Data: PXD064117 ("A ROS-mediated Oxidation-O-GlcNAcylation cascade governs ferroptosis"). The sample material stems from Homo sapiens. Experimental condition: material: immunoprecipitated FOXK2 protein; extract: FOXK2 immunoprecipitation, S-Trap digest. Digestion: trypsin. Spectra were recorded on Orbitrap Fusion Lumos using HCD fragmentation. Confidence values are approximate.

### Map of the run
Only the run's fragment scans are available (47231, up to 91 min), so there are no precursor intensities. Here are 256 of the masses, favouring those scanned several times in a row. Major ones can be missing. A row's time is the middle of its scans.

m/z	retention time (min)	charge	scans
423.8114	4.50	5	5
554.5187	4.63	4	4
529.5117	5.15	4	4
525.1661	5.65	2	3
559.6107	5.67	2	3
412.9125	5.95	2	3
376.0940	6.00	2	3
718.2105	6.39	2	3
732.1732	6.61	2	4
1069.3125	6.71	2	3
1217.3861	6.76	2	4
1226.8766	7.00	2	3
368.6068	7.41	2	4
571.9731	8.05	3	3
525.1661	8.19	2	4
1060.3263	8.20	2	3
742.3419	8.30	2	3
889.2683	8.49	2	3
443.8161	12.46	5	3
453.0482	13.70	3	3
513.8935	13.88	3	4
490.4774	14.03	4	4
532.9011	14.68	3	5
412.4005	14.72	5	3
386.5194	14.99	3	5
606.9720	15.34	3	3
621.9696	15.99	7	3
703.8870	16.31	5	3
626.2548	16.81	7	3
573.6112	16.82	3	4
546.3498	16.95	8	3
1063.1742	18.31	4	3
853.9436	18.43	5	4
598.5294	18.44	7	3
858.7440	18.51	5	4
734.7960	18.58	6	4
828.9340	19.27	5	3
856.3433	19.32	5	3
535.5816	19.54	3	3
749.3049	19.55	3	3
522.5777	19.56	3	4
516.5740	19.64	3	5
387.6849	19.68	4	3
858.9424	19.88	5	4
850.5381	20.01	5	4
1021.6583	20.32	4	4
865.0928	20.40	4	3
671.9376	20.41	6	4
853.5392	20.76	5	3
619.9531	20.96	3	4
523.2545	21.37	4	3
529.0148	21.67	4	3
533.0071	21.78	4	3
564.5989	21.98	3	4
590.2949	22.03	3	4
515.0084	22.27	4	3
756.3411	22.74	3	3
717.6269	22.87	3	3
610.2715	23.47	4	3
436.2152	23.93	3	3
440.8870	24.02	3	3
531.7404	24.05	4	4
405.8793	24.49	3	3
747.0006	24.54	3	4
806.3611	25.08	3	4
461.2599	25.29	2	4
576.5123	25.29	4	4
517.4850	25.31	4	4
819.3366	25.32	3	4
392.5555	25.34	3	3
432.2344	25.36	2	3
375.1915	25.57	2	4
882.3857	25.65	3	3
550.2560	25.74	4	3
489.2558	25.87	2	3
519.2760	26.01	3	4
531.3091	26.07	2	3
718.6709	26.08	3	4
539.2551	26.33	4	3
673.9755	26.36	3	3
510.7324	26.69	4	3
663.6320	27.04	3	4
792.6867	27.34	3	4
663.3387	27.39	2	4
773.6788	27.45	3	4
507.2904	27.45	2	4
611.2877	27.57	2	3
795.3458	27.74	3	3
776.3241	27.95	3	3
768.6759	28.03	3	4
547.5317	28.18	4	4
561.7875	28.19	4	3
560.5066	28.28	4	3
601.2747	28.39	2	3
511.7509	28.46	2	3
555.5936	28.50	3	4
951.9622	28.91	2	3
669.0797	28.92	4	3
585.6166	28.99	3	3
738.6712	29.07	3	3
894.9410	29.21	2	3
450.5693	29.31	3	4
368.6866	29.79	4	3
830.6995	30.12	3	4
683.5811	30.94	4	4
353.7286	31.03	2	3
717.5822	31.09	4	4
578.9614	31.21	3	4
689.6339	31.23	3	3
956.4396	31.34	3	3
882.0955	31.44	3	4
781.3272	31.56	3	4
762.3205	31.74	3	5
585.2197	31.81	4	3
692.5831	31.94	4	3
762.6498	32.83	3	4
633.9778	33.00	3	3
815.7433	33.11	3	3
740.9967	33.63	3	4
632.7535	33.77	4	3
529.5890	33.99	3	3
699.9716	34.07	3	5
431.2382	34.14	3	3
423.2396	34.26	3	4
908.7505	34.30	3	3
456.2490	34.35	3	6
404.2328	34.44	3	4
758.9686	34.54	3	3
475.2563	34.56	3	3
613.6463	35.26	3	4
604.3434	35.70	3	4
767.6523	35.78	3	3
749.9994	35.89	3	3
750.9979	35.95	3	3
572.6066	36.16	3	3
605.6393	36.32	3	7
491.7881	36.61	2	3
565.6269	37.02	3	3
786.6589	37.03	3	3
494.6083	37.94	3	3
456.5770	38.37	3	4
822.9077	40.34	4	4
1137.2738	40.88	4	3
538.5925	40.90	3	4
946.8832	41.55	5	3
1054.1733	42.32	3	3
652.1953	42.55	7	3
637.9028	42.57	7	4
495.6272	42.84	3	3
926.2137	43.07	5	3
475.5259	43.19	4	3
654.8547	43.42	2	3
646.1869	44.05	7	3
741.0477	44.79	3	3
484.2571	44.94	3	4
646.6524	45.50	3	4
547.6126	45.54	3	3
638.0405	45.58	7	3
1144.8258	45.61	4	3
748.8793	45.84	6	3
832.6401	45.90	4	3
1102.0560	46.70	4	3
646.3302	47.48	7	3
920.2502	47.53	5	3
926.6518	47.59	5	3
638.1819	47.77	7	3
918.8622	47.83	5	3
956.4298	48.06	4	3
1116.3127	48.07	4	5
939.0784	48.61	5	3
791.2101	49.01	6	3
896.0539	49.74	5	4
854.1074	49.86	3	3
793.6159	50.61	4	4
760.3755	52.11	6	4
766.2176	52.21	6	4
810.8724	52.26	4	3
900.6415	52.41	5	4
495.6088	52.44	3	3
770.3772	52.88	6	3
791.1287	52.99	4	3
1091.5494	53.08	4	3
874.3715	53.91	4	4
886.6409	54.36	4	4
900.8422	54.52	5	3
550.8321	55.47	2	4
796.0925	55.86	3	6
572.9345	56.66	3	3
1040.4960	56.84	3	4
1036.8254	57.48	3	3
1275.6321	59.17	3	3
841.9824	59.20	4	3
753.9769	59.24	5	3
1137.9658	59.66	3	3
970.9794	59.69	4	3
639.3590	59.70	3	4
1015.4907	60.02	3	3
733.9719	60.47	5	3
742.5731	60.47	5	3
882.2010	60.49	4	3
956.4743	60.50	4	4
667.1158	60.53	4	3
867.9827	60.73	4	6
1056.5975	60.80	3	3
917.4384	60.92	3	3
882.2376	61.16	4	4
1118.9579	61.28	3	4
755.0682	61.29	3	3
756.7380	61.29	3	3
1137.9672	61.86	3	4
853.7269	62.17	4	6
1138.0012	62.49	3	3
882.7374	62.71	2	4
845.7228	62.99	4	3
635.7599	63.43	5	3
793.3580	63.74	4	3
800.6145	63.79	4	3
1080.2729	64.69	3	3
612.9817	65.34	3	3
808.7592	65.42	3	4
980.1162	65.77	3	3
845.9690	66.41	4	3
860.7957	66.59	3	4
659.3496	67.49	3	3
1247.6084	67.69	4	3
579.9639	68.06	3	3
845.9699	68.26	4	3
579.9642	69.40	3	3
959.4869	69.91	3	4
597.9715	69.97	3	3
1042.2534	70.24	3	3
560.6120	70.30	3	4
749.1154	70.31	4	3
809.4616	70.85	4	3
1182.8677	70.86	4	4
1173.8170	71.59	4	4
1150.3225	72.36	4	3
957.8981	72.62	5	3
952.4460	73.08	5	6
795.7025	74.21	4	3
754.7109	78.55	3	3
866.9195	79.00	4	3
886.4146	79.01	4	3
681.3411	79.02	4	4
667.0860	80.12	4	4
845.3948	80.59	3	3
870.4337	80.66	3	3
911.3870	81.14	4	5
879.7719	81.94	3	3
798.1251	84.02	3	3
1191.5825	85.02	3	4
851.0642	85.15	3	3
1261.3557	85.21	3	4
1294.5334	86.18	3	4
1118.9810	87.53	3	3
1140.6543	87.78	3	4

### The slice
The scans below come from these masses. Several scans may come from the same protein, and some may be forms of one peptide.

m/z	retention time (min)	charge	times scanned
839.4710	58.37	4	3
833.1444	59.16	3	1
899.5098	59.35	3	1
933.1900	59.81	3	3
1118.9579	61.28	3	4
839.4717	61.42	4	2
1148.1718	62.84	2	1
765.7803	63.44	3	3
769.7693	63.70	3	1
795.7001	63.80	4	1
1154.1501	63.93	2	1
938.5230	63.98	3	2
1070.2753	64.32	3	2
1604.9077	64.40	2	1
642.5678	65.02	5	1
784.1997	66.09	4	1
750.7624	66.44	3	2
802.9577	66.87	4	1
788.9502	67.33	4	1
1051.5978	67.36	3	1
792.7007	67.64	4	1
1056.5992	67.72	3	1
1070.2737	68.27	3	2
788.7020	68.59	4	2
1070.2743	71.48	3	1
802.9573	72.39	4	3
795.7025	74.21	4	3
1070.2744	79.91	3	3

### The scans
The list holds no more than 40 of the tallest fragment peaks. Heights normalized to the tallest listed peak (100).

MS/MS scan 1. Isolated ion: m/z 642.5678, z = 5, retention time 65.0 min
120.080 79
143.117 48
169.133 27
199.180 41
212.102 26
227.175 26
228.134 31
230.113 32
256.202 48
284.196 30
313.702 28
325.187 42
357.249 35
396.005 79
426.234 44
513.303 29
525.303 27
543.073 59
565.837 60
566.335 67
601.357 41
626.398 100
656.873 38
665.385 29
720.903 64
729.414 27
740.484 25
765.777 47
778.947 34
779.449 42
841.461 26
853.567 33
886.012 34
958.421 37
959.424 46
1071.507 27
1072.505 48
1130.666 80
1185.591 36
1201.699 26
Matched peaks:
y3: 357.249
y10: 1130.666
y10^2: 565.837
y11: 1201.699
y11^2: 601.357
y12^2: 665.385
y13^2: 729.414
y14^2: 778.947
y16^2: 886.012
y21^3: 765.777
b2: 284.196
b4: 513.303
y12-17^2: 656.873
y13-17^2: 720.903
b5-18: 566.335
a1: 143.117
a2: 256.202
int QT-18: 212.102
int VQ: 228.134
int QT: 230.113
int PVQ: 325.187
int TPVQ: 426.234
int PVQTV: 525.303
y14^2 M+1: 779.449
Peptide call: [+57.0215]-IIQTAQTTPVQTVTIVQQAPLGQHQLPIK
Probability correct: 0.35
Runners-up: another sequence or form 0.65
From: Forkhead box protein K2 (FOXK2, Q01167), if the peptide is right

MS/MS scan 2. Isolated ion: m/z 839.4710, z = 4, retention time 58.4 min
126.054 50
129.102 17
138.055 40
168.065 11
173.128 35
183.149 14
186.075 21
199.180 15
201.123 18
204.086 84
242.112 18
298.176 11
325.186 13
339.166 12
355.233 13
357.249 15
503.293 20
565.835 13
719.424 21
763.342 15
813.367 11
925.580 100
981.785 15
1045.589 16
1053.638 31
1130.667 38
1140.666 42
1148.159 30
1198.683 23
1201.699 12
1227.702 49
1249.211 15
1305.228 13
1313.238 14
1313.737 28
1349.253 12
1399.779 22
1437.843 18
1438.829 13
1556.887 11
Matched peaks: no ion series assigned
Peptide call: unassigned

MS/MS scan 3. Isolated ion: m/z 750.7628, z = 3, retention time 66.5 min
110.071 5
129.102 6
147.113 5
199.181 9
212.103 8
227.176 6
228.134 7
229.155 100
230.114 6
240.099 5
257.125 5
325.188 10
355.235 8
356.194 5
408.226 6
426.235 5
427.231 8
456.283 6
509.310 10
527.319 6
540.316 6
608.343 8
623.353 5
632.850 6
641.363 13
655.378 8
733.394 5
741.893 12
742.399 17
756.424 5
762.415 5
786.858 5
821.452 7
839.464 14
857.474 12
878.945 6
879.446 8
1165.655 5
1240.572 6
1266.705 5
Matched peaks:
y2: 229.155
b2: 227.176
b3: 355.235
b4: 456.283
b5: 527.319
b6: 655.378
b7: 756.424
b8: 857.474
b5-18: 509.310
b8-18: 839.464
a2: 199.181
int QT-18: 212.103
int VQ: 228.134
int QT: 230.114
int QQ: 257.125
int PVQ: 325.188
int VQQ: 356.194
int TPVQ: 426.235
int VQQA: 427.231
Peptide call: IIQTAQTTPVQTVTIVQQAPL
Probability correct: 0.90
From: Forkhead box protein K2 (FOXK2, Q01167)

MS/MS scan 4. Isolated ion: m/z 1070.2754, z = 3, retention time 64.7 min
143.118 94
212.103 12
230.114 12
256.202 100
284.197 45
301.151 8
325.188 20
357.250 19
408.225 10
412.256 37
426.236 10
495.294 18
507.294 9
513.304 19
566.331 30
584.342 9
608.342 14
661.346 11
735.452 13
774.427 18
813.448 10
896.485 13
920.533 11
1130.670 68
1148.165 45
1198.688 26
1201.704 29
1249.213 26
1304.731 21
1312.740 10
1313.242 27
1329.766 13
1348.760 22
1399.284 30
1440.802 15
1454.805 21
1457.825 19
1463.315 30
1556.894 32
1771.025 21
Matched peaks:
y3: 357.250
y6: 735.452
y8: 920.533
y10: 1130.670
y11: 1201.704
y12: 1329.766
y13: 1457.825
y14: 1556.894
y16: 1771.025
y21^2: 1148.165
y22^2: 1198.688
y23^2: 1249.213
y24^2: 1313.242
y25^2: 1348.760
y26^2: 1399.284
y27^2: 1463.315
b2: 284.197
b3: 412.256
b4: 513.304
b5: 584.342
b7: 813.448
y12-17: 1312.740
y13-17: 1440.802
y24-17^2: 1304.731
y27-17^2: 1454.805
b4-18: 495.294
b5-18: 566.331
b8-18: 896.485
a1: 143.118
a2: 256.202
int QT-18: 212.103
int QT: 230.114
int QTA: 301.151
int PVQ: 325.188
int TPVQ: 426.236
int PLGQHQ: 661.346
Peptide call: [+57.0215]-IIQTAQTTPVQTVTIVQQAPLGQHQLPIK
Probability correct: 0.70
Runners-up: another sequence or form 0.30
From: Forkhead box protein K2 (FOXK2, Q01167), if the peptide is right

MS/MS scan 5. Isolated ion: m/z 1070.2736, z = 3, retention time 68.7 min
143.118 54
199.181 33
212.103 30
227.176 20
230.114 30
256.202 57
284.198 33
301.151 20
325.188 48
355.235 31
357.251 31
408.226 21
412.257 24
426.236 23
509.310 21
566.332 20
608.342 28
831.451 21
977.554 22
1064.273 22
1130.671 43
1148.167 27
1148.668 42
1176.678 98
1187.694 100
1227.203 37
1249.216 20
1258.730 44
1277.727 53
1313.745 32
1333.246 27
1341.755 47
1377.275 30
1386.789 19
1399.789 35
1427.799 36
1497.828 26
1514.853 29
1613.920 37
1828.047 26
Compared with scan 3, the neutral mass is about 958.53 Da heavier. The peaks in common include scan 3's b2 and b3. Moved by the same mass: scan 3's y2 to 1187.694 (y10 here).
Matched peaks:
y3: 357.251
y8: 977.554
y10: 1187.694
y11: 1258.730
y12: 1386.789
y13: 1514.853
y14: 1613.920
y16: 1828.047
y21^2: 1176.678
y22^2: 1227.203
y23^2: 1277.727
y24^2: 1341.755
y25^2: 1377.275
y26^2: 1427.799
b2: 227.176
b3: 355.235
y13-17: 1497.828
y24-17^2: 1333.246
b5-18: 509.310
a2: 199.181
precursor-18^3: 1064.273
int QT-18: 212.103
int QT: 230.114
int QTA: 301.151
int PVQ: 325.188
int TPVQ: 426.236
Peptide call: IIQTAQTTPVQTVTIVQQAPLGQH[+57.0215]QLPIK
Probability correct: 0.70
Runners-up: another sequence or form 0.30
From: Forkhead box protein K2 (FOXK2, Q01167), if the peptide is right

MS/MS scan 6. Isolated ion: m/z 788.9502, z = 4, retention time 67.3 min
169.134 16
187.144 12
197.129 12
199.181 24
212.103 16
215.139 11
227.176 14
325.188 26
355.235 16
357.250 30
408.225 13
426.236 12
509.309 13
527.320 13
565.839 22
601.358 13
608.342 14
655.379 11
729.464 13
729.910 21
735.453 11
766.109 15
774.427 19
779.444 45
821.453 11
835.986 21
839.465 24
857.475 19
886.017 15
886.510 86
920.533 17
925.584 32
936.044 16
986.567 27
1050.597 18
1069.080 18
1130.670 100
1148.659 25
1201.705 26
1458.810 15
Against scan 3, this peptide measures about 902.51 Da heavier. Shared peaks include that scan's b2, b3, b5, b6 and b8.
Matched peaks:
y3: 357.250
y6: 735.453
y8: 920.533
y10: 1130.670
y10^2: 565.839
y11: 1201.705
y11^2: 601.358
y13: 1458.810
y13^2: 729.910
y14^2: 779.444
y15^2: 835.986
y16^2: 886.510
y17^2: 936.044
y18^2: 986.567
y19^2: 1050.597
y21^2: 1148.659
y21^3: 766.109
b2: 227.176
b3: 355.235
b5: 527.320
b6: 655.379
b8: 857.475
b5-18: 509.309
b8-18: 839.465
a2: 199.181
int PV-28: 169.134
int TI-28: 187.144
int PV: 197.129
int TI: 215.139
int PVQ: 325.188
int TPVQ: 426.236
Peptide call: IIQTAQTTPVQTVTIVQ[+0.9840]QAPLGQHQLPIK
Probability correct: 0.55
Runners-up: IIQTAQTTPVQTVTIVQQ[+0.9840]APLGQHQLPIK 0.45
The site of the modification is ambiguous.
From: Forkhead box protein K2 (FOXK2, Q01167)

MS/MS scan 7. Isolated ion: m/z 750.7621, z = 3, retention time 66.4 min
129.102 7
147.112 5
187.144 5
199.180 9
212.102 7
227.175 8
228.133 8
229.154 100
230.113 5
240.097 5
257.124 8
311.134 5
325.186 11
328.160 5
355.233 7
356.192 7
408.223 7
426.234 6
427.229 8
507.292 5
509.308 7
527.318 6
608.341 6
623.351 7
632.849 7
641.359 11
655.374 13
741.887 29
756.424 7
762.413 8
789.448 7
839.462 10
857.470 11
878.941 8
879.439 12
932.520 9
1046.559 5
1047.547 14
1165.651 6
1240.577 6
Same precursor as scan 3 and at about the same time. Shared peaks include that scan's b2, b3, b5, b6, b7, b8 and y2.
Matched peaks:
y2: 229.154
b2: 227.175
b3: 355.233
b5: 527.318
b6: 655.374
b7: 756.424
b8: 857.470
b5-18: 509.308
b8-18: 839.462
a2: 199.180
int QT-18: 212.102
int VQ: 228.133
int QT: 230.113
int QQ: 257.124
int PVQ: 325.186
int QQA: 328.160
int VQQ: 356.192
int TPVQ: 426.234
int VQQA: 427.229
Peptide call: IIQTAQTTPVQTVTIVQQAPL
Probability correct: 0.90
From: Forkhead box protein K2 (FOXK2, Q01167)

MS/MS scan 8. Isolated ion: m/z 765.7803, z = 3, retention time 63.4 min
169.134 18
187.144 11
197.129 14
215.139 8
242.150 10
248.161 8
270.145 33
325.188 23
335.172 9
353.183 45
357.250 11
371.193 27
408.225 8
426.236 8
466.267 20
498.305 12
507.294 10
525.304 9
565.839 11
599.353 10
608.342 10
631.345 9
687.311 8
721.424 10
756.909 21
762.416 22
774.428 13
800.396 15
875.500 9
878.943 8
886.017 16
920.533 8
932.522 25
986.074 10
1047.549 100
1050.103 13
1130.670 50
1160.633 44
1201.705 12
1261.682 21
Matched peaks:
y3: 357.250
y8: 920.533
y10: 1130.670
y10^2: 565.839
y11: 1201.705
y16^2: 886.017
y18^2: 986.074
y19^2: 1050.103
b2: 197.129
b3: 325.188
b4: 426.236
b5: 525.304
b4-18: 408.225
b5-18: 507.294
b6-18: 608.342
b7-18: 721.424
a2: 169.134
Peptide call: PVQTVTIVQQAPLGQHQLPIK
Probability correct: 0.90
From: Forkhead box protein K2 (FOXK2, Q01167)

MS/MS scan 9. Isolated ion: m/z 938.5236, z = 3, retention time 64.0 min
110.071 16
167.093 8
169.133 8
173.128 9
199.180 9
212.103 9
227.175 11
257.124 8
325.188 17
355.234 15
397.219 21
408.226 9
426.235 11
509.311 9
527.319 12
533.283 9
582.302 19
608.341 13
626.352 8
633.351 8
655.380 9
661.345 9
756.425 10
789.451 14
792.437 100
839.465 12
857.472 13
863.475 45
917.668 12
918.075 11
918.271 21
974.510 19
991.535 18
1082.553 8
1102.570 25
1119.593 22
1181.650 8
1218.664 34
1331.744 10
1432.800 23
Compared with scan 3, the neutral mass is about 563.28 Da heavier. The peaks in common include that scan's b2, b3, b5, b6, b7 and b8. Shifted by that mass: scan 3's y2 to 792.437 (y7 here).
Matched peaks:
y3: 397.219
y5: 582.302
y7: 792.437
y8: 863.475
y9: 991.535
y10: 1119.593
y11: 1218.664
y12: 1331.744
y13: 1432.800
b2: 227.175
b3: 355.234
b5: 527.319
b6: 655.380
b7: 756.425
b8: 857.472
b11: 1181.650
y9-17: 974.510
y10-17: 1102.570
b5-18: 509.311
b8-18: 839.465
a2: 199.180
int QQ: 257.124
int PVQ: 325.188
int TPVQ: 426.235
int PLGQH: 533.283
int PVQTVT: 626.352
int PLGQHQ: 661.345
imm. H: 110.071
Peptide call: IIQTAQTTPVQTVTIVQQAPLGQHQL
Probability correct: 0.99
From: Forkhead box protein K2 (FOXK2, Q01167)

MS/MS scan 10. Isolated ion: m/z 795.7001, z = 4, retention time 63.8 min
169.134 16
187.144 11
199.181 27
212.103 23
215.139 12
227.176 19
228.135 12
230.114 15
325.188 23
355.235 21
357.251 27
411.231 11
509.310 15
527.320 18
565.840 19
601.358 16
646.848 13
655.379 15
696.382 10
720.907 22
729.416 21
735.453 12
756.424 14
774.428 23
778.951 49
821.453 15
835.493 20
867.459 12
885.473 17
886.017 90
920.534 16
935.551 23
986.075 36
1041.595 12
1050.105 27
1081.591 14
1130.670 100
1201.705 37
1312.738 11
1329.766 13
Matched peaks: no ion series assigned
Peptide call: no peptide assigned

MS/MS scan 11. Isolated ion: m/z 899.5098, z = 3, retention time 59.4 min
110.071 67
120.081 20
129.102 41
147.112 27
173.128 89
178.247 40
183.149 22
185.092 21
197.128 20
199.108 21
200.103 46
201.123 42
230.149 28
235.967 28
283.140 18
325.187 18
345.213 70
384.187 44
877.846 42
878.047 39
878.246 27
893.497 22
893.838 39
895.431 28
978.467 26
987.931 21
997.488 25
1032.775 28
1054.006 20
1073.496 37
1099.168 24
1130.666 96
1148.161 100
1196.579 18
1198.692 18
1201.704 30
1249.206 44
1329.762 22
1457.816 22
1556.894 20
Matched peaks:
y1: 147.112
y10: 1130.666
y11: 1201.704
y12: 1329.762
y13: 1457.816
y14: 1556.894
y21^2: 1148.161
y22^2: 1198.692
y23^2: 1249.206
b2: 200.103
y1-18: 129.102
b3-18: 283.140
b4-18: 384.187
precursor-18^3: 893.497
precursor-17^3: 893.838
int TV-28: 173.128
int PV: 197.128
int TP: 199.108
int TV: 201.123
int PVQ: 325.187
imm. H: 110.071
Peptide call: AQTTPVQTVTIVQQAPLGQHQLPIK
Probability correct: 0.90
From: Forkhead box protein K2 (FOXK2, Q01167)

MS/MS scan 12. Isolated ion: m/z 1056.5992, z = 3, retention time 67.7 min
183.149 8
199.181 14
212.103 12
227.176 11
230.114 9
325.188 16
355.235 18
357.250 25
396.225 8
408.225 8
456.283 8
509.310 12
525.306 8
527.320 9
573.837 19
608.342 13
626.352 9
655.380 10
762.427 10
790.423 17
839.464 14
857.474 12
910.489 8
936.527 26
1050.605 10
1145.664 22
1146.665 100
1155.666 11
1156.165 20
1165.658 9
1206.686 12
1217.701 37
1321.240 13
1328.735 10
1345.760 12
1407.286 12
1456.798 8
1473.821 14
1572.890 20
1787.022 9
Relative to scan 9, this peptide measures about 354.23 Da heavier. Recurring here: scan 9's b2, b3, b5, b6 and b8. Shifted by that mass: that scan's y5 to 936.527 (y8 here), y7 to 1146.665 (y10 here), y8 to 1217.701 (y11 here), y9 to 1345.760 (y12 here), y10 to 1473.821 (y13 here).
Matched peaks:
y3: 357.250
y8: 936.527
y9^2: 525.306
y10: 1146.665
y10^2: 573.837
y11: 1217.701
y12: 1345.760
y13: 1473.821
y14: 1572.890
y16: 1787.022
y21^2: 1156.165
y22^2: 1206.686
y24^2: 1321.240
y26^2: 1407.286
b2: 227.176
b3: 355.235
b4: 456.283
b5: 527.320
b6: 655.380
b8: 857.474
y12-17: 1328.735
y13-17: 1456.798
b5-18: 509.310
b8-18: 839.464
a2: 199.181
precursor-18^3: 1050.605
int QT-18: 212.103
int QT: 230.114
int PVQ: 325.188
int PLGQ: 396.225
int PVQTVT: 626.352
Peptide call: IIQTAQTTPVQTVTIVQQAPLGQH[+15.9949]QLPIK
Probability correct: 0.70
Runners-up: another sequence or form 0.30
From: Forkhead box protein K2 (FOXK2, Q01167), if the peptide is right

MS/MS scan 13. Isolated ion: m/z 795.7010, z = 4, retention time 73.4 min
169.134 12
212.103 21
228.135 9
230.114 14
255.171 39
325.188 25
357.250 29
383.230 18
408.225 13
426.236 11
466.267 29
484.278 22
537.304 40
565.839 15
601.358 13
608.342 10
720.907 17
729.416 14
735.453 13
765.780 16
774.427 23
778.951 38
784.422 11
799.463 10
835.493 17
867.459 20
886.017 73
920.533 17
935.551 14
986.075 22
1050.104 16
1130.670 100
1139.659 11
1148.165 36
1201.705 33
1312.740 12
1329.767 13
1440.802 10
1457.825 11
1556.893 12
Relative to scan 11, the neutral mass is about 483.27 Da heavier. The peaks in common include scan 11's y10, y11, y12, y13, y14 and y21^2.
Matched peaks:
y3: 357.250
y6: 735.453
y8: 920.533
y10: 1130.670
y10^2: 565.839
y11: 1201.705
y11^2: 601.358
y12: 1329.767
y13: 1457.825
y13^2: 729.416
y14: 1556.893
y14^2: 778.951
y15^2: 835.493
y16^2: 886.017
y17^2: 935.551
y18^2: 986.075
y19^2: 1050.104
y21^2: 1148.165
y21^3: 765.780
y22^3: 799.463
b2: 255.171
b3: 383.230
b4: 484.278
b7: 784.422
y12-17: 1312.740
y13-17: 1440.802
y13-17^2: 720.907
y21-17^2: 1139.659
b4-18: 466.267
b5-18: 537.304
b8-18: 867.459
int QT-18: 212.103
int VQ: 228.135
int QT: 230.114
int PVQ: 325.188
int TPVQ: 426.236
Peptide call: [+27.9949]-IIQTAQTTPVQTVTIVQQAPLGQHQLPIK
Probability correct: 0.90
From: Forkhead box protein K2 (FOXK2, Q01167)

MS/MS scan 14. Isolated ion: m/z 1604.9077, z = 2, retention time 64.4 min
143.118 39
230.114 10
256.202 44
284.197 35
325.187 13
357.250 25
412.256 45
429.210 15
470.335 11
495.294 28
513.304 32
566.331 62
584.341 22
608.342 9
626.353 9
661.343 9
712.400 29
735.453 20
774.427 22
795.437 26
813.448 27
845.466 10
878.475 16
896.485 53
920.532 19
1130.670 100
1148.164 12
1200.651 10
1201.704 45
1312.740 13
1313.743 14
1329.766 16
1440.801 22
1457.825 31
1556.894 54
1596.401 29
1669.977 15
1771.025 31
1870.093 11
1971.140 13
Compared with scan 13, the neutral mass is about 29.03 Da heavier. Recurring here: scan 13's y6, y8, y10, y11, y12, y13, y14 and y21^2. Moved by the same mass: scan 13's b2 to 284.197, b3 to 412.256, b4 to 513.304, b7 to 813.448.
Matched peaks:
y3: 357.250
y4: 470.335
y6: 735.453
y8: 920.532
y10: 1130.670
y11: 1201.704
y12: 1329.766
y13: 1457.825
y14: 1556.894
y15: 1669.977
y16: 1771.025
y17: 1870.093
y18: 1971.140
y21^2: 1148.164
b2: 284.197
b3: 412.256
b4: 513.304
b5: 584.341
b6: 712.400
b7: 813.448
y12-17: 1312.740
y13-17: 1440.801
b4-18: 495.294
b5-18: 566.331
b7-18: 795.437
b8-18: 896.485
a1: 143.118
a2: 256.202
precursor-17^2: 1596.401
int QT: 230.114
int PVQ: 325.187
int QTAQ: 429.210
int PVQTVT: 626.353
int PLGQHQ: 661.343
y12-17 M+1: 1313.743
Peptide call: [+57.0215]-IIQTAQTTPVQTVTIVQQAPLGQHQLPIK
Probability correct: 0.75
Runners-up: another sequence or form 0.25
From: Forkhead box protein K2 (FOXK2, Q01167), if the peptide is right

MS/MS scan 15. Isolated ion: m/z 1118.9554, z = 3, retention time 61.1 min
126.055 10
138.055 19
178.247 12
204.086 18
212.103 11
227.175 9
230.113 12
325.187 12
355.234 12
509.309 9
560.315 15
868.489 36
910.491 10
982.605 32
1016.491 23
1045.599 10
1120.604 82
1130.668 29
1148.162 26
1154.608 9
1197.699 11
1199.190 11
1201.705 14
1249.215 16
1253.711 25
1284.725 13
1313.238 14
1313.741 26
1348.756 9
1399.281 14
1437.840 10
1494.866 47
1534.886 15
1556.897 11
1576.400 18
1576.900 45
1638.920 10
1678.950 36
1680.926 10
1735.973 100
Matched peaks: no ion series assigned
Peptide call: not identified

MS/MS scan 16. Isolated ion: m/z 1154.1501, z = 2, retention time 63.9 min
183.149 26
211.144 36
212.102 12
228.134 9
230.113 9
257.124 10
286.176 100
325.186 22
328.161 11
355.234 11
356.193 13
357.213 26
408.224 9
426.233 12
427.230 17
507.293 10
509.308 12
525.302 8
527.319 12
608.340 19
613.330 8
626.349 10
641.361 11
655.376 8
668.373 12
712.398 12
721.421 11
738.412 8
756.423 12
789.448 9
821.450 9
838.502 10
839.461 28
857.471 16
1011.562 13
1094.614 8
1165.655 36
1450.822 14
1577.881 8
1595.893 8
Relative to scan 3, this peptide measures about 57.02 Da heavier. Recurring here: that scan's b3, b5, b6, b7 and b8. Moved by the same mass: scan 3's y2 to 286.176 (y3 here).
Matched peaks:
y3: 286.176
y4: 357.213
y6: 613.330
y7: 712.398
y14: 1450.822
b3: 355.234
b5: 527.319
b6: 655.376
b7: 756.423
b8: 857.471
b15: 1595.893
b5-18: 509.308
b7-18: 738.412
b8-18: 839.461
b15-18: 1577.881
int PL-28: 183.149
int PL: 211.144
int QT-18: 212.102
int VQ: 228.134
int QT: 230.113
int QQ: 257.124
int PVQ: 325.186
int QQA: 328.161
int VQQ: 356.193
int TPVQ: 426.233
int VQQA: 427.230
int PVQTV: 525.302
int PVQTVT: 626.349
Peptide call: IIQTAQTTPVQTVTIVQQAPLG
Probability correct: 0.90
From: Forkhead box protein K2 (FOXK2, Q01167)

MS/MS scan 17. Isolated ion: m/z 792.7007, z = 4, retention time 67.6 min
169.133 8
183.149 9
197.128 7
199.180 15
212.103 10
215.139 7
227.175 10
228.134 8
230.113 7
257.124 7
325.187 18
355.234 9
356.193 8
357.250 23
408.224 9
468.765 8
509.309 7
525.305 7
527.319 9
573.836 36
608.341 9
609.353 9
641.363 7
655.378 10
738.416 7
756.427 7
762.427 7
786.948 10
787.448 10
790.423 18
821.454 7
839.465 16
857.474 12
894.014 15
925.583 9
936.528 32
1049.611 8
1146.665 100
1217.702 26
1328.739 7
Matched peaks:
y3: 357.250
y8: 936.528
y8^2: 468.765
y9: 1049.611
y9^2: 525.305
y10: 1146.665
y10^2: 573.836
y11: 1217.702
y11^2: 609.353
y14^2: 786.948
y16^2: 894.014
b2: 227.175
b3: 355.234
b5: 527.319
b6: 655.378
b7: 756.427
b8: 857.474
y12-17: 1328.739
b5-18: 509.309
b7-18: 738.416
b8-18: 839.465
a2: 199.180
int PV-28: 169.133
int PV: 197.128
int QT-18: 212.103
int TI: 215.139
int VQ: 228.134
int QT: 230.113
int QQ: 257.124
int PVQ: 325.187
int VQQ: 356.193
y14^2 M+1: 787.448
Peptide call: IIQTAQTTPVQTVTIVQQAPLGQH[+15.9949]QLPIK
Probability correct: 0.35
Runners-up: another sequence or form 0.65
From: Forkhead box protein K2 (FOXK2, Q01167), if the peptide is right

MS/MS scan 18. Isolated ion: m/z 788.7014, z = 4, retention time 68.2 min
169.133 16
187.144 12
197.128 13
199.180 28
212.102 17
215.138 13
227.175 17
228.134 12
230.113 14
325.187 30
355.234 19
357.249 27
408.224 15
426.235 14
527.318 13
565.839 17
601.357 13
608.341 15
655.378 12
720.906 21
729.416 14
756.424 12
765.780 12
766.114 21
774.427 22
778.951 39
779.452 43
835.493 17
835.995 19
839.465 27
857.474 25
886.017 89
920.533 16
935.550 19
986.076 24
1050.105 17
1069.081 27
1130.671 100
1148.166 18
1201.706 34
Relative to scan 13, the neutral mass is about 28.00 Da lighter. Shared peaks include that scan's y14^2, y15^2, y16^2, y17^2, y18^2, y19^2, y21^2 and y21^3. Moved by the same mass: scan 13's b2 to 227.175, b3 to 355.234, b7 to 756.424.
Matched peaks:
y3: 357.249
y8: 920.533
y10: 1130.671
y10^2: 565.839
y11: 1201.706
y11^2: 601.357
y13^2: 729.416
y14^2: 778.951
y15^2: 835.493
y16^2: 886.017
y17^2: 935.550
y18^2: 986.076
y19^2: 1050.105
y21^2: 1148.166
y21^3: 765.780
b2: 227.175
b3: 355.234
b5: 527.318
b6: 655.378
b7: 756.424
b8: 857.474
y13-17^2: 720.906
b8-18: 839.465
a2: 199.180
int PV-28: 169.133
int TI-28: 187.144
int PV: 197.128
int QT-18: 212.102
int TI: 215.138
int VQ: 228.134
int QT: 230.113
int PVQ: 325.187
int TPVQ: 426.235
y21^3 M+1: 766.114
y14^2 M+1: 779.452
y15^2 M+1: 835.995
Peptide call: IIQTAQTTPVQTVTIVQQAPLGQHQLPIK
Probability correct: 0.99
From: Forkhead box protein K2 (FOXK2, Q01167)

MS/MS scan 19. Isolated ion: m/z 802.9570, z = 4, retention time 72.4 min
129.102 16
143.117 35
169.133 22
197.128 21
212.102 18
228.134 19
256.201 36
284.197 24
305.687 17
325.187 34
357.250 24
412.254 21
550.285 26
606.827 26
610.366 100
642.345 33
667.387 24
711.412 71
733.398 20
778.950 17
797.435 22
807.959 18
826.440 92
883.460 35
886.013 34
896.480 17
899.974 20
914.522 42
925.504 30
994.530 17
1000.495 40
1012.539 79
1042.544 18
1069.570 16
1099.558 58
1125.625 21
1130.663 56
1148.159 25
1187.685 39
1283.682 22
Matched peaks:
y3: 357.250
y10: 1130.663
y14^2: 778.950
y16^2: 886.013
y21^2: 1148.159
b2: 284.197
b3: 412.254
y1-18: 129.102
b8-18: 896.480
a1: 143.117
a2: 256.201
int PVQ: 325.187
Peptide call: [+57.0215]-IIQTAQTTPVQTVTIVQQAPLGQHQLPIK
Probability correct: 0.30
Runners-up: another sequence or form 0.70
From: Forkhead box protein K2 (FOXK2, Q01167), if the peptide is right

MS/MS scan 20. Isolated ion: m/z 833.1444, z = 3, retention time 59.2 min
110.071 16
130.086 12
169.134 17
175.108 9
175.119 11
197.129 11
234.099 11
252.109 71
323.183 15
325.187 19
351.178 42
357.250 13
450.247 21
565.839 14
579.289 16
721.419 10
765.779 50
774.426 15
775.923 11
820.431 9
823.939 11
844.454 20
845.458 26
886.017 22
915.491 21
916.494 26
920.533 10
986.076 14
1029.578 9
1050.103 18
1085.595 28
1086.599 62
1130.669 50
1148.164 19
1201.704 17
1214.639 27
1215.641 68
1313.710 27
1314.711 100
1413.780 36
Relative to scan 11, this peptide measures about 199.10 Da lighter. Recurring here: scan 11's y10, y11 and y21^2.
Matched peaks:
y3: 357.250
y8: 920.533
y10: 1130.669
y10^2: 565.839
y11: 1201.704
y16^2: 886.017
y18^2: 986.076
y19^2: 1050.103
y21^2: 1148.164
y21^3: 765.779
y1-17: 130.086
a2: 175.108
int PVQ: 325.187
imm. H: 110.071
Peptide call: TTPVQTVTIVQQAPLGQHQLPIK
Probability correct: 0.90
From: Forkhead box protein K2 (FOXK2, Q01167)

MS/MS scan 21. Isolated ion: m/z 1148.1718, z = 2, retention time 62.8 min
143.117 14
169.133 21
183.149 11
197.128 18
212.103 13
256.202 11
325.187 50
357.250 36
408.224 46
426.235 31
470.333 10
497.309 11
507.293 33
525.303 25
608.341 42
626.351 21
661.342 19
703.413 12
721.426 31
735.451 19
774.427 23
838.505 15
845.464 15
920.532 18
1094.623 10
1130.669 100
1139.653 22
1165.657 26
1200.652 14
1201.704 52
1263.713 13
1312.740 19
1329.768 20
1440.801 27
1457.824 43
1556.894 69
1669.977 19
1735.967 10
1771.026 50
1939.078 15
Same neutral mass as scan 8, at another charge. Shared peaks include scan 8's b2, b3, b4, b5, y3, y8, y10 and y11.
Matched peaks:
y3: 357.250
y4: 470.333
y6: 735.451
y8: 920.532
y10: 1130.669
y11: 1201.704
y12: 1329.768
y13: 1457.824
y14: 1556.894
y15: 1669.977
y16: 1771.026
b2: 197.128
b3: 325.187
b4: 426.235
b5: 525.303
b6: 626.351
b8: 838.505
b10: 1094.623
b11: 1165.657
b18: 1939.078
y12-17: 1312.740
y13-17: 1440.801
b4-18: 408.224
b5-18: 507.293
b6-18: 608.341
b7-18: 721.426
a2: 169.133
a5: 497.309
precursor-17^2: 1139.653
int PLGQHQ: 661.342
Peptide call: PVQTVTIVQQAPLGQHQLPIK
Probability correct: 0.90
From: Forkhead box protein K2 (FOXK2, Q01167)

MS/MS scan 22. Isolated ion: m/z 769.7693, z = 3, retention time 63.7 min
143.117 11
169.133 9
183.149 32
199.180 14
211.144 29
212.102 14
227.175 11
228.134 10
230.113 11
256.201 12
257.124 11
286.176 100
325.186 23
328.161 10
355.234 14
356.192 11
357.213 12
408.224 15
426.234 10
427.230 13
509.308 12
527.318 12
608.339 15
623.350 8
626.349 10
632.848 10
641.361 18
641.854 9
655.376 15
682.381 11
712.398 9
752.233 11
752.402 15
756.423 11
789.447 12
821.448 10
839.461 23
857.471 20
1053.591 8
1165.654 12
The same neutral mass as scan 16, in a different charge state and at about the same time. Recurring here: that scan's b3, b5, b6, b7, b8, y3, y4 and y7.
Matched peaks:
y3: 286.176
y4: 357.213
y7: 712.398
b2: 227.175
b3: 355.234
b5: 527.318
b6: 655.376
b7: 756.423
b8: 857.471
b10: 1053.591
b5-18: 509.308
b8-18: 839.461
a2: 199.180
int PL-28: 183.149
int PL: 211.144
int QT-18: 212.102
int VQ: 228.134
int QT: 230.113
int QQ: 257.124
int PVQ: 325.186
int QQA: 328.161
int VQQ: 356.192
int TPVQ: 426.234
int VQQA: 427.230
int PVQTVT: 626.349
Peptide call: IIQTAQTTPVQTVTIVQQAPLG
Probability correct: 0.90
From: Forkhead box protein K2 (FOXK2, Q01167)

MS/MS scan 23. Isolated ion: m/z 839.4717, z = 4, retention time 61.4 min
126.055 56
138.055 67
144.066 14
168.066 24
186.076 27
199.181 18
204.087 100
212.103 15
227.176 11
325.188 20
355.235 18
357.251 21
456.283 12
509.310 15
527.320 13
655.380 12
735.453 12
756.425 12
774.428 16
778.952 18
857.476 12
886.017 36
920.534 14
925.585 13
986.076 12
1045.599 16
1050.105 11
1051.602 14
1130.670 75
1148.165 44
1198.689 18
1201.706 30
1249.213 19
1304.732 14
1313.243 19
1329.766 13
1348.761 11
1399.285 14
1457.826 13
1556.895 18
Matched peaks: no ion series assigned
Peptide call: no reliable match

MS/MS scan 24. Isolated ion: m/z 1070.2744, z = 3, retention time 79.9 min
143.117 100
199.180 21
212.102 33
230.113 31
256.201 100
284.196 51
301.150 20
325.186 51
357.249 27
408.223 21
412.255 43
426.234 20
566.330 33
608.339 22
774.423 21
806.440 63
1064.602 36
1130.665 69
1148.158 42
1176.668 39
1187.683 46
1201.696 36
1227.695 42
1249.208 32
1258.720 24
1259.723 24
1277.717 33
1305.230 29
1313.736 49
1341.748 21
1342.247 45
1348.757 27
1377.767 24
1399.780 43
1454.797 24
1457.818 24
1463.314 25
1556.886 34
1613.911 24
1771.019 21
Matched peaks:
y3: 357.249
y10: 1130.665
y11: 1201.696
y13: 1457.818
y14: 1556.886
y16: 1771.019
y21^2: 1148.158
y23^2: 1249.208
y25^2: 1348.757
y27^2: 1463.314
b2: 284.196
b3: 412.255
y27-17^2: 1454.797
b5-18: 566.330
a1: 143.117
a2: 256.201
precursor-17^3: 1064.602
int QT-18: 212.102
int QT: 230.113
int QTA: 301.150
int PVQ: 325.186
int TPVQ: 426.234
Peptide call: [+57.0215]-IIQTAQTTPVQTVTIVQQAPLGQHQLPIK
Probability correct: 0.35
Runners-up: another sequence or form 0.65
From: Forkhead box protein K2 (FOXK2, Q01167), if the peptide is right

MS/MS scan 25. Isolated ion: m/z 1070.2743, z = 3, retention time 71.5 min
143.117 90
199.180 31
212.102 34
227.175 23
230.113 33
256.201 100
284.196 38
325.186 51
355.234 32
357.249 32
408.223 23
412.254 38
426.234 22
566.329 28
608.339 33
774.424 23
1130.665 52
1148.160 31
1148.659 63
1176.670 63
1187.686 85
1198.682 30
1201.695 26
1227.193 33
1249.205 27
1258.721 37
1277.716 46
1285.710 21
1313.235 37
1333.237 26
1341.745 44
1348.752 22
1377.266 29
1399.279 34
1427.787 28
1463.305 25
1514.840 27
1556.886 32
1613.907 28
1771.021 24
Matched peaks:
y3: 357.249
y10: 1187.686
y11: 1258.721
y13: 1514.840
y14: 1613.907
y21^2: 1176.670
y22^2: 1227.193
y23^2: 1277.716
y24^2: 1341.745
y25^2: 1377.266
y26^2: 1427.787
b2: 227.175
b3: 355.234
y24-17^2: 1333.237
a2: 199.180
int PVQ: 325.186
int TPVQ: 426.234
Peptide call: IIQTAQTTPVQTVTIVQQAPLGQH[+57.0215]QLPIK
Probability correct: 0.15
Runners-up: [+57.0215]-IIQTAQTTPVQTVTIVQQAPLGQHQLPIK 0.15; another sequence or form 0.70
The site of the modification is ambiguous.
From: Forkhead box protein K2 (FOXK2, Q01167), if the peptide is right

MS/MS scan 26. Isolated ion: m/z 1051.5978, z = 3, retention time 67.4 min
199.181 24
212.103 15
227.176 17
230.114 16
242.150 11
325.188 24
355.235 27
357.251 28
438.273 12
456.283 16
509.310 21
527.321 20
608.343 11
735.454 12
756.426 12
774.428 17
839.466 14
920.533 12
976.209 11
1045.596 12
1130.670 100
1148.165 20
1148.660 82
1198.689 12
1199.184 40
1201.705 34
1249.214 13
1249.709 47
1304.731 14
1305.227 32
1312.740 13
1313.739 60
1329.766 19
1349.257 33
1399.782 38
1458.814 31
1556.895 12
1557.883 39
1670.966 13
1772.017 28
Compared with scan 18, this peptide measures about 1.00 Da heavier. Recurring here: scan 18's b2, b3, b5, b7, y3, y8, y10 and y11. Moved by the same mass, divided by the ion's charge: that scan's y21^2 to 1148.660.
Matched peaks:
y3: 357.251
y6: 735.454
y8: 920.533
y10: 1130.670
y11: 1201.705
y12: 1329.766
y13: 1458.814
y14: 1557.883
y15: 1670.966
y16: 1772.017
y21^2: 1148.660
y22^2: 1199.184
y23^2: 1249.709
y24^2: 1313.739
y25^2: 1349.257
y26^2: 1399.782
y27^3: 976.209
b2: 227.176
b3: 355.235
b4: 456.283
b5: 527.321
b7: 756.426
y12-17: 1312.740
y24-18^2: 1304.731
y24-17^2: 1305.227
b4-18: 438.273
b5-18: 509.310
b8-18: 839.466
a2: 199.181
precursor-18^3: 1045.596
int QT-18: 212.103
int QT: 230.114
int IQ: 242.150
int PVQ: 325.188
Peptide call: IIQTAQTTPVQTVTIVQ[+0.9840]QAPLGQHQLPIK
Probability correct: 0.95
From: Forkhead box protein K2 (FOXK2, Q01167)

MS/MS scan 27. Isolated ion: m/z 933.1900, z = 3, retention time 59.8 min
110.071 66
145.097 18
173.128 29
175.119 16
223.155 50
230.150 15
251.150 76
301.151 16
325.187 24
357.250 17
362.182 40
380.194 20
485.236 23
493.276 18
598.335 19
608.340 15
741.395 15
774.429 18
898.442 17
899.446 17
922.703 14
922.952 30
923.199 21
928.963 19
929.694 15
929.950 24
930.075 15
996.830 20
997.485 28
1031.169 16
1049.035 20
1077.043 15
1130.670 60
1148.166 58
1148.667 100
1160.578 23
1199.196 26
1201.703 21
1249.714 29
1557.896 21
Compared with scan 11, the neutral mass is about 101.04 Da heavier. Recurring here: that scan's y10, y11 and y21^2. Moved by the same mass: that scan's b2 to 301.151 (b3 here).
Matched peaks:
y3: 357.250
y10: 1130.670
y11: 1201.703
y21^2: 1148.166
b3: 301.151
b5-18: 485.236
a2: 145.097
int PVQ: 325.187
imm. H: 110.071
y21^2 M+1: 1148.667
Peptide call: TAQTTPVQTVTIVQQAPLGQHQLPIK
Probability correct: 0.60
Runners-up: another sequence or form 0.40
From: Forkhead box protein K2 (FOXK2, Q01167), if the peptide is right

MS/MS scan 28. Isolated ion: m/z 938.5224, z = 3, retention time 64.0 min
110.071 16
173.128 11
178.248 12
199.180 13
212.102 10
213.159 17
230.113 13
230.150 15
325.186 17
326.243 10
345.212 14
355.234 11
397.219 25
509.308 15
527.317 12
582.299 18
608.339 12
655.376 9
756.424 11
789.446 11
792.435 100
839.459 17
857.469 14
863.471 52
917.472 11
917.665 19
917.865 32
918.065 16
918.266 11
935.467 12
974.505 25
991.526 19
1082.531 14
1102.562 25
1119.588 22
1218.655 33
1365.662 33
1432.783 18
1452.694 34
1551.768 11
The same precursor as scan 9 and at about the same time. Recurring here: scan 9's y3, y5, y7, y8, y9, y10, y11 and y13.
Matched peaks:
y3: 397.219
y5: 582.299
y7: 792.435
y8: 863.471
y9: 991.526
y10: 1119.588
y11: 1218.655
y13: 1432.783
b3: 355.234
b5: 527.317
b6: 655.376
b7: 756.424
b8: 857.469
y9-17: 974.505
y10-17: 1102.562
b5-18: 509.308
b8-18: 839.459
a2: 199.180
int QT-18: 212.102
int IV: 213.159
int QT: 230.113
int PVQ: 325.186
imm. H: 110.071
Peptide call: IIQTAQTTPVQTVTIVQQAPLGQHQL
Probability correct: 0.99
From: Forkhead box protein K2 (FOXK2, Q01167)

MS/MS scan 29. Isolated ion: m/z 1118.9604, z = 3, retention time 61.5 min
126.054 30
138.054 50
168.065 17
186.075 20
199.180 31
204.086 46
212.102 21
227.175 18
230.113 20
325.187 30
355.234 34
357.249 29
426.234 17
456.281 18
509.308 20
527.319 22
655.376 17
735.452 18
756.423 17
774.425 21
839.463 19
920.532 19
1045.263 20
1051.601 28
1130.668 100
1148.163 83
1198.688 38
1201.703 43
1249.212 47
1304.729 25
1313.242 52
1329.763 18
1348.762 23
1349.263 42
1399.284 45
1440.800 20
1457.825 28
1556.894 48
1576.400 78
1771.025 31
Matched peaks:
y3: 357.249
y6: 735.452
y8: 920.532
y10: 1130.668
y11: 1201.703
y12: 1329.763
y13: 1457.825
y14: 1556.894
y16: 1771.025
y21^2: 1148.163
y22^2: 1198.688
y23^2: 1249.212
y24^2: 1313.242
y25^2: 1348.762
y26^2: 1399.284
b2: 227.175
b3: 355.234
b4: 456.281
b5: 527.319
b6: 655.376
b7: 756.423
y13-17: 1440.800
y24-17^2: 1304.729
b5-18: 509.308
b8-18: 839.463
a2: 199.180
HexNAc fragment oxonium: 138.054
HexNAc-2H2O oxonium: 168.065
HexNAc-H2O oxonium: 186.075
HexNAc oxonium: 204.086
Y0^2: 1576.400
int QT-18: 212.102
int QT: 230.113
int PVQ: 325.187
int TPVQ: 426.234
y25^2 M+1: 1349.263
Peptide call: IIQTAQTTPVQTVTIVQQAPLGQHQLPIK with O-linked sugar of composition HexNAc1 (+203.079 Da) (unlocalised)
Probability correct: 0.90
From: Forkhead box protein K2 (FOXK2, Q01167)

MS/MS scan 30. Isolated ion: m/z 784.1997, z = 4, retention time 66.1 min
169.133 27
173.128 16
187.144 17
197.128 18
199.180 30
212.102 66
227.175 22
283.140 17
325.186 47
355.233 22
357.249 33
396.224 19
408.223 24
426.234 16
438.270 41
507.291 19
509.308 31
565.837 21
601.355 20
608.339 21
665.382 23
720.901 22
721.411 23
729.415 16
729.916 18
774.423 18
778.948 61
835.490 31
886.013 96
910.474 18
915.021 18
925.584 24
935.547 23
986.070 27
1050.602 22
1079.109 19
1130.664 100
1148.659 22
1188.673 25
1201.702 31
Matched peaks:
y3: 357.249
y10: 1130.664
y10^2: 565.837
y11: 1201.702
y11^2: 601.355
y12^2: 665.382
y13^2: 729.415
y14^2: 778.948
y15^2: 835.490
y16^2: 886.013
y17^2: 935.547
y18^2: 986.070
b2: 227.175
b3: 355.233
y13-17^2: 720.901
b4-18: 438.270
b5-18: 509.308
a2: 199.180
int PV-28: 169.133
int PV: 197.128
int PVQ: 325.186
int PLGQ: 396.224
int T[-18.0106]PVQ: 408.223
int PVQT: 426.234
y13^2 M+1: 729.916
Peptide call: IIQTAQTT[-18.0106]PVQTVTIVQQAPLGQHQLPIK
Probability correct: 0.35
Runners-up: IIQTAQT[-18.0106]TPVQTVTIVQQAPLGQHQLPIK 0.35; IIQT[-18.0106]AQTTPVQTVTIVQQAPLGQHQLPIK 0.15; another sequence or form 0.15
The site of the modification is ambiguous.
From: Forkhead box protein K2 (FOXK2, Q01167)

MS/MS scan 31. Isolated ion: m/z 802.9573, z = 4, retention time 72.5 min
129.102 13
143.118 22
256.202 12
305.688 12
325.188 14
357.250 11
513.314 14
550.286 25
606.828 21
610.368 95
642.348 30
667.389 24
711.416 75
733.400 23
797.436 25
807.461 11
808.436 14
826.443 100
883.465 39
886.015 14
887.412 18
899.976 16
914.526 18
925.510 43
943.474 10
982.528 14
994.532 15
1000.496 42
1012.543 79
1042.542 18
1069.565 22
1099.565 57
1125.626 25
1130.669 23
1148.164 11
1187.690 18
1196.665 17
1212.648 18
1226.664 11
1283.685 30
Matched peaks:
y3: 357.250
y10: 1187.690
y14^2: 807.461
y16^2: 914.526
y1-18: 129.102
Peptide call: IIQTAQTTPVQTVTIVQQAPLGQH[+57.0215]QLPIK
Probability correct: 0.30
Runners-up: another sequence or form 0.70
From: Forkhead box protein K2 (FOXK2, Q01167), if the peptide is right

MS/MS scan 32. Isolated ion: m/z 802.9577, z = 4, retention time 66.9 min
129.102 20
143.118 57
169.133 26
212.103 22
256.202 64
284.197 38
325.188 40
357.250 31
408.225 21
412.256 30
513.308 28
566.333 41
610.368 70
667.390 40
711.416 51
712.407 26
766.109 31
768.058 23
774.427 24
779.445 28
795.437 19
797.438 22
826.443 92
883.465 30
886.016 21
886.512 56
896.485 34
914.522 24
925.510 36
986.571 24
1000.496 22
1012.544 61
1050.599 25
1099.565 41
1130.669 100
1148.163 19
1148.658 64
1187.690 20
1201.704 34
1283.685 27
Matched peaks:
y3: 357.250
y10: 1130.669
y11: 1201.704
y16^2: 886.016
y21^2: 1148.163
b2: 284.197
b3: 412.256
b4: 513.308
y1-18: 129.102
b5-18: 566.333
b7-18: 795.437
b8-18: 896.485
a1: 143.118
a2: 256.202
int PVQ: 325.188
Peptide call: [+57.0215]-IIQTAQTTPVQTVTIVQQAPLGQHQLPIK
Probability correct: 0.35
Runners-up: another sequence or form 0.65
From: Forkhead box protein K2 (FOXK2, Q01167), if the peptide is right

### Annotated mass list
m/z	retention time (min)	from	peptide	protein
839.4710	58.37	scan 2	unknown	-
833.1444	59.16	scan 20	TTPVQTVTIVQQAPLGQHQLPIK	FOXK2
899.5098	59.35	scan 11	AQTTPVQTVTIVQQAPLGQHQLPIK	FOXK2
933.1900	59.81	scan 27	TAQTTPVQTVTIVQQAPLGQHQLPIK (uncertain)	FOXK2, if the peptide is right
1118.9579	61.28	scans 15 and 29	IIQTAQTTPVQTVTIVQQAPLGQHQLPIK + O-linked sugar of composition HexNAc1 (+203.079 Da) (site open)	FOXK2
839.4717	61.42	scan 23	unknown	-
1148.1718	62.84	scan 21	PVQTVTIVQQAPLGQHQLPIK	FOXK2
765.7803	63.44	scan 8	PVQTVTIVQQAPLGQHQLPIK	FOXK2
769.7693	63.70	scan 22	IIQTAQTTPVQTVTIVQQAPLG	FOXK2
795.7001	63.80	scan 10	unknown	-
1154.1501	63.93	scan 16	IIQTAQTTPVQTVTIVQQAPLG	FOXK2
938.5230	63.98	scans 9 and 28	IIQTAQTTPVQTVTIVQQAPLGQHQL	FOXK2
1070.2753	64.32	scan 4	[+57.0215]-IIQTAQTTPVQTVTIVQQAPLGQHQLPIK (uncertain)	FOXK2, if the peptide is right
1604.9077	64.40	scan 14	[+57.0215]-IIQTAQTTPVQTVTIVQQAPLGQHQLPIK (uncertain)	FOXK2, if the peptide is right
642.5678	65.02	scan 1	[+57.0215]-IIQTAQTTPVQTVTIVQQAPLGQHQLPIK (only a guess)	FOXK2, if the peptide is right
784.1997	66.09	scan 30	IIQTAQTT[-18.0106]PVQTVTIVQQAPLGQHQLPIK (site uncertain)	FOXK2
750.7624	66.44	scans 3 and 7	IIQTAQTTPVQTVTIVQQAPL	FOXK2
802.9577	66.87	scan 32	[+57.0215]-IIQTAQTTPVQTVTIVQQAPLGQHQLPIK (only a guess)	FOXK2, if the peptide is right
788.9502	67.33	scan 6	IIQTAQTTPVQTVTIVQ[+0.9840]QAPLGQHQLPIK (site uncertain)	FOXK2
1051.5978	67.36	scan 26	IIQTAQTTPVQTVTIVQ[+0.9840]QAPLGQHQLPIK	FOXK2
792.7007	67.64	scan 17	IIQTAQTTPVQTVTIVQQAPLGQH[+15.9949]QLPIK (only a guess)	FOXK2, if the peptide is right
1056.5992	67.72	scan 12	IIQTAQTTPVQTVTIVQQAPLGQH[+15.9949]QLPIK (uncertain)	FOXK2, if the peptide is right
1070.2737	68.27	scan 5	IIQTAQTTPVQTVTIVQQAPLGQH[+57.0215]QLPIK (uncertain)	FOXK2, if the peptide is right
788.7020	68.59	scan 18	IIQTAQTTPVQTVTIVQQAPLGQHQLPIK	FOXK2
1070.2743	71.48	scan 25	IIQTAQTTPVQTVTIVQQAPLGQH[+57.0215]QLPIK (only a guess)	FOXK2, if the peptide is right
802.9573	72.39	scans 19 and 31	[+57.0215]-IIQTAQTTPVQTVTIVQQAPLGQHQLPIK (only a guess)	FOXK2, if the peptide is right
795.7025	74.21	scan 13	[+27.9949]-IIQTAQTTPVQTVTIVQQAPLGQHQLPIK	FOXK2
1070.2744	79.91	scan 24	[+57.0215]-IIQTAQTTPVQTVTIVQQAPLGQHQLPIK (only a guess)	FOXK2, if the peptide is right

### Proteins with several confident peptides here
- Scans 3, 6, 7, 8, 9, 11, 13, 16, 18, 20, 21, 22, 26, 28, 29 and 30: 7 peptides of Forkhead box protein K2 (FOXK2, Q01167). These scans cover residues 545-573 of its 660 residues. Scans 1, 4, 5, 12, 14, 17, 19, 24, 25, 27, 31 and 32 may belong here too.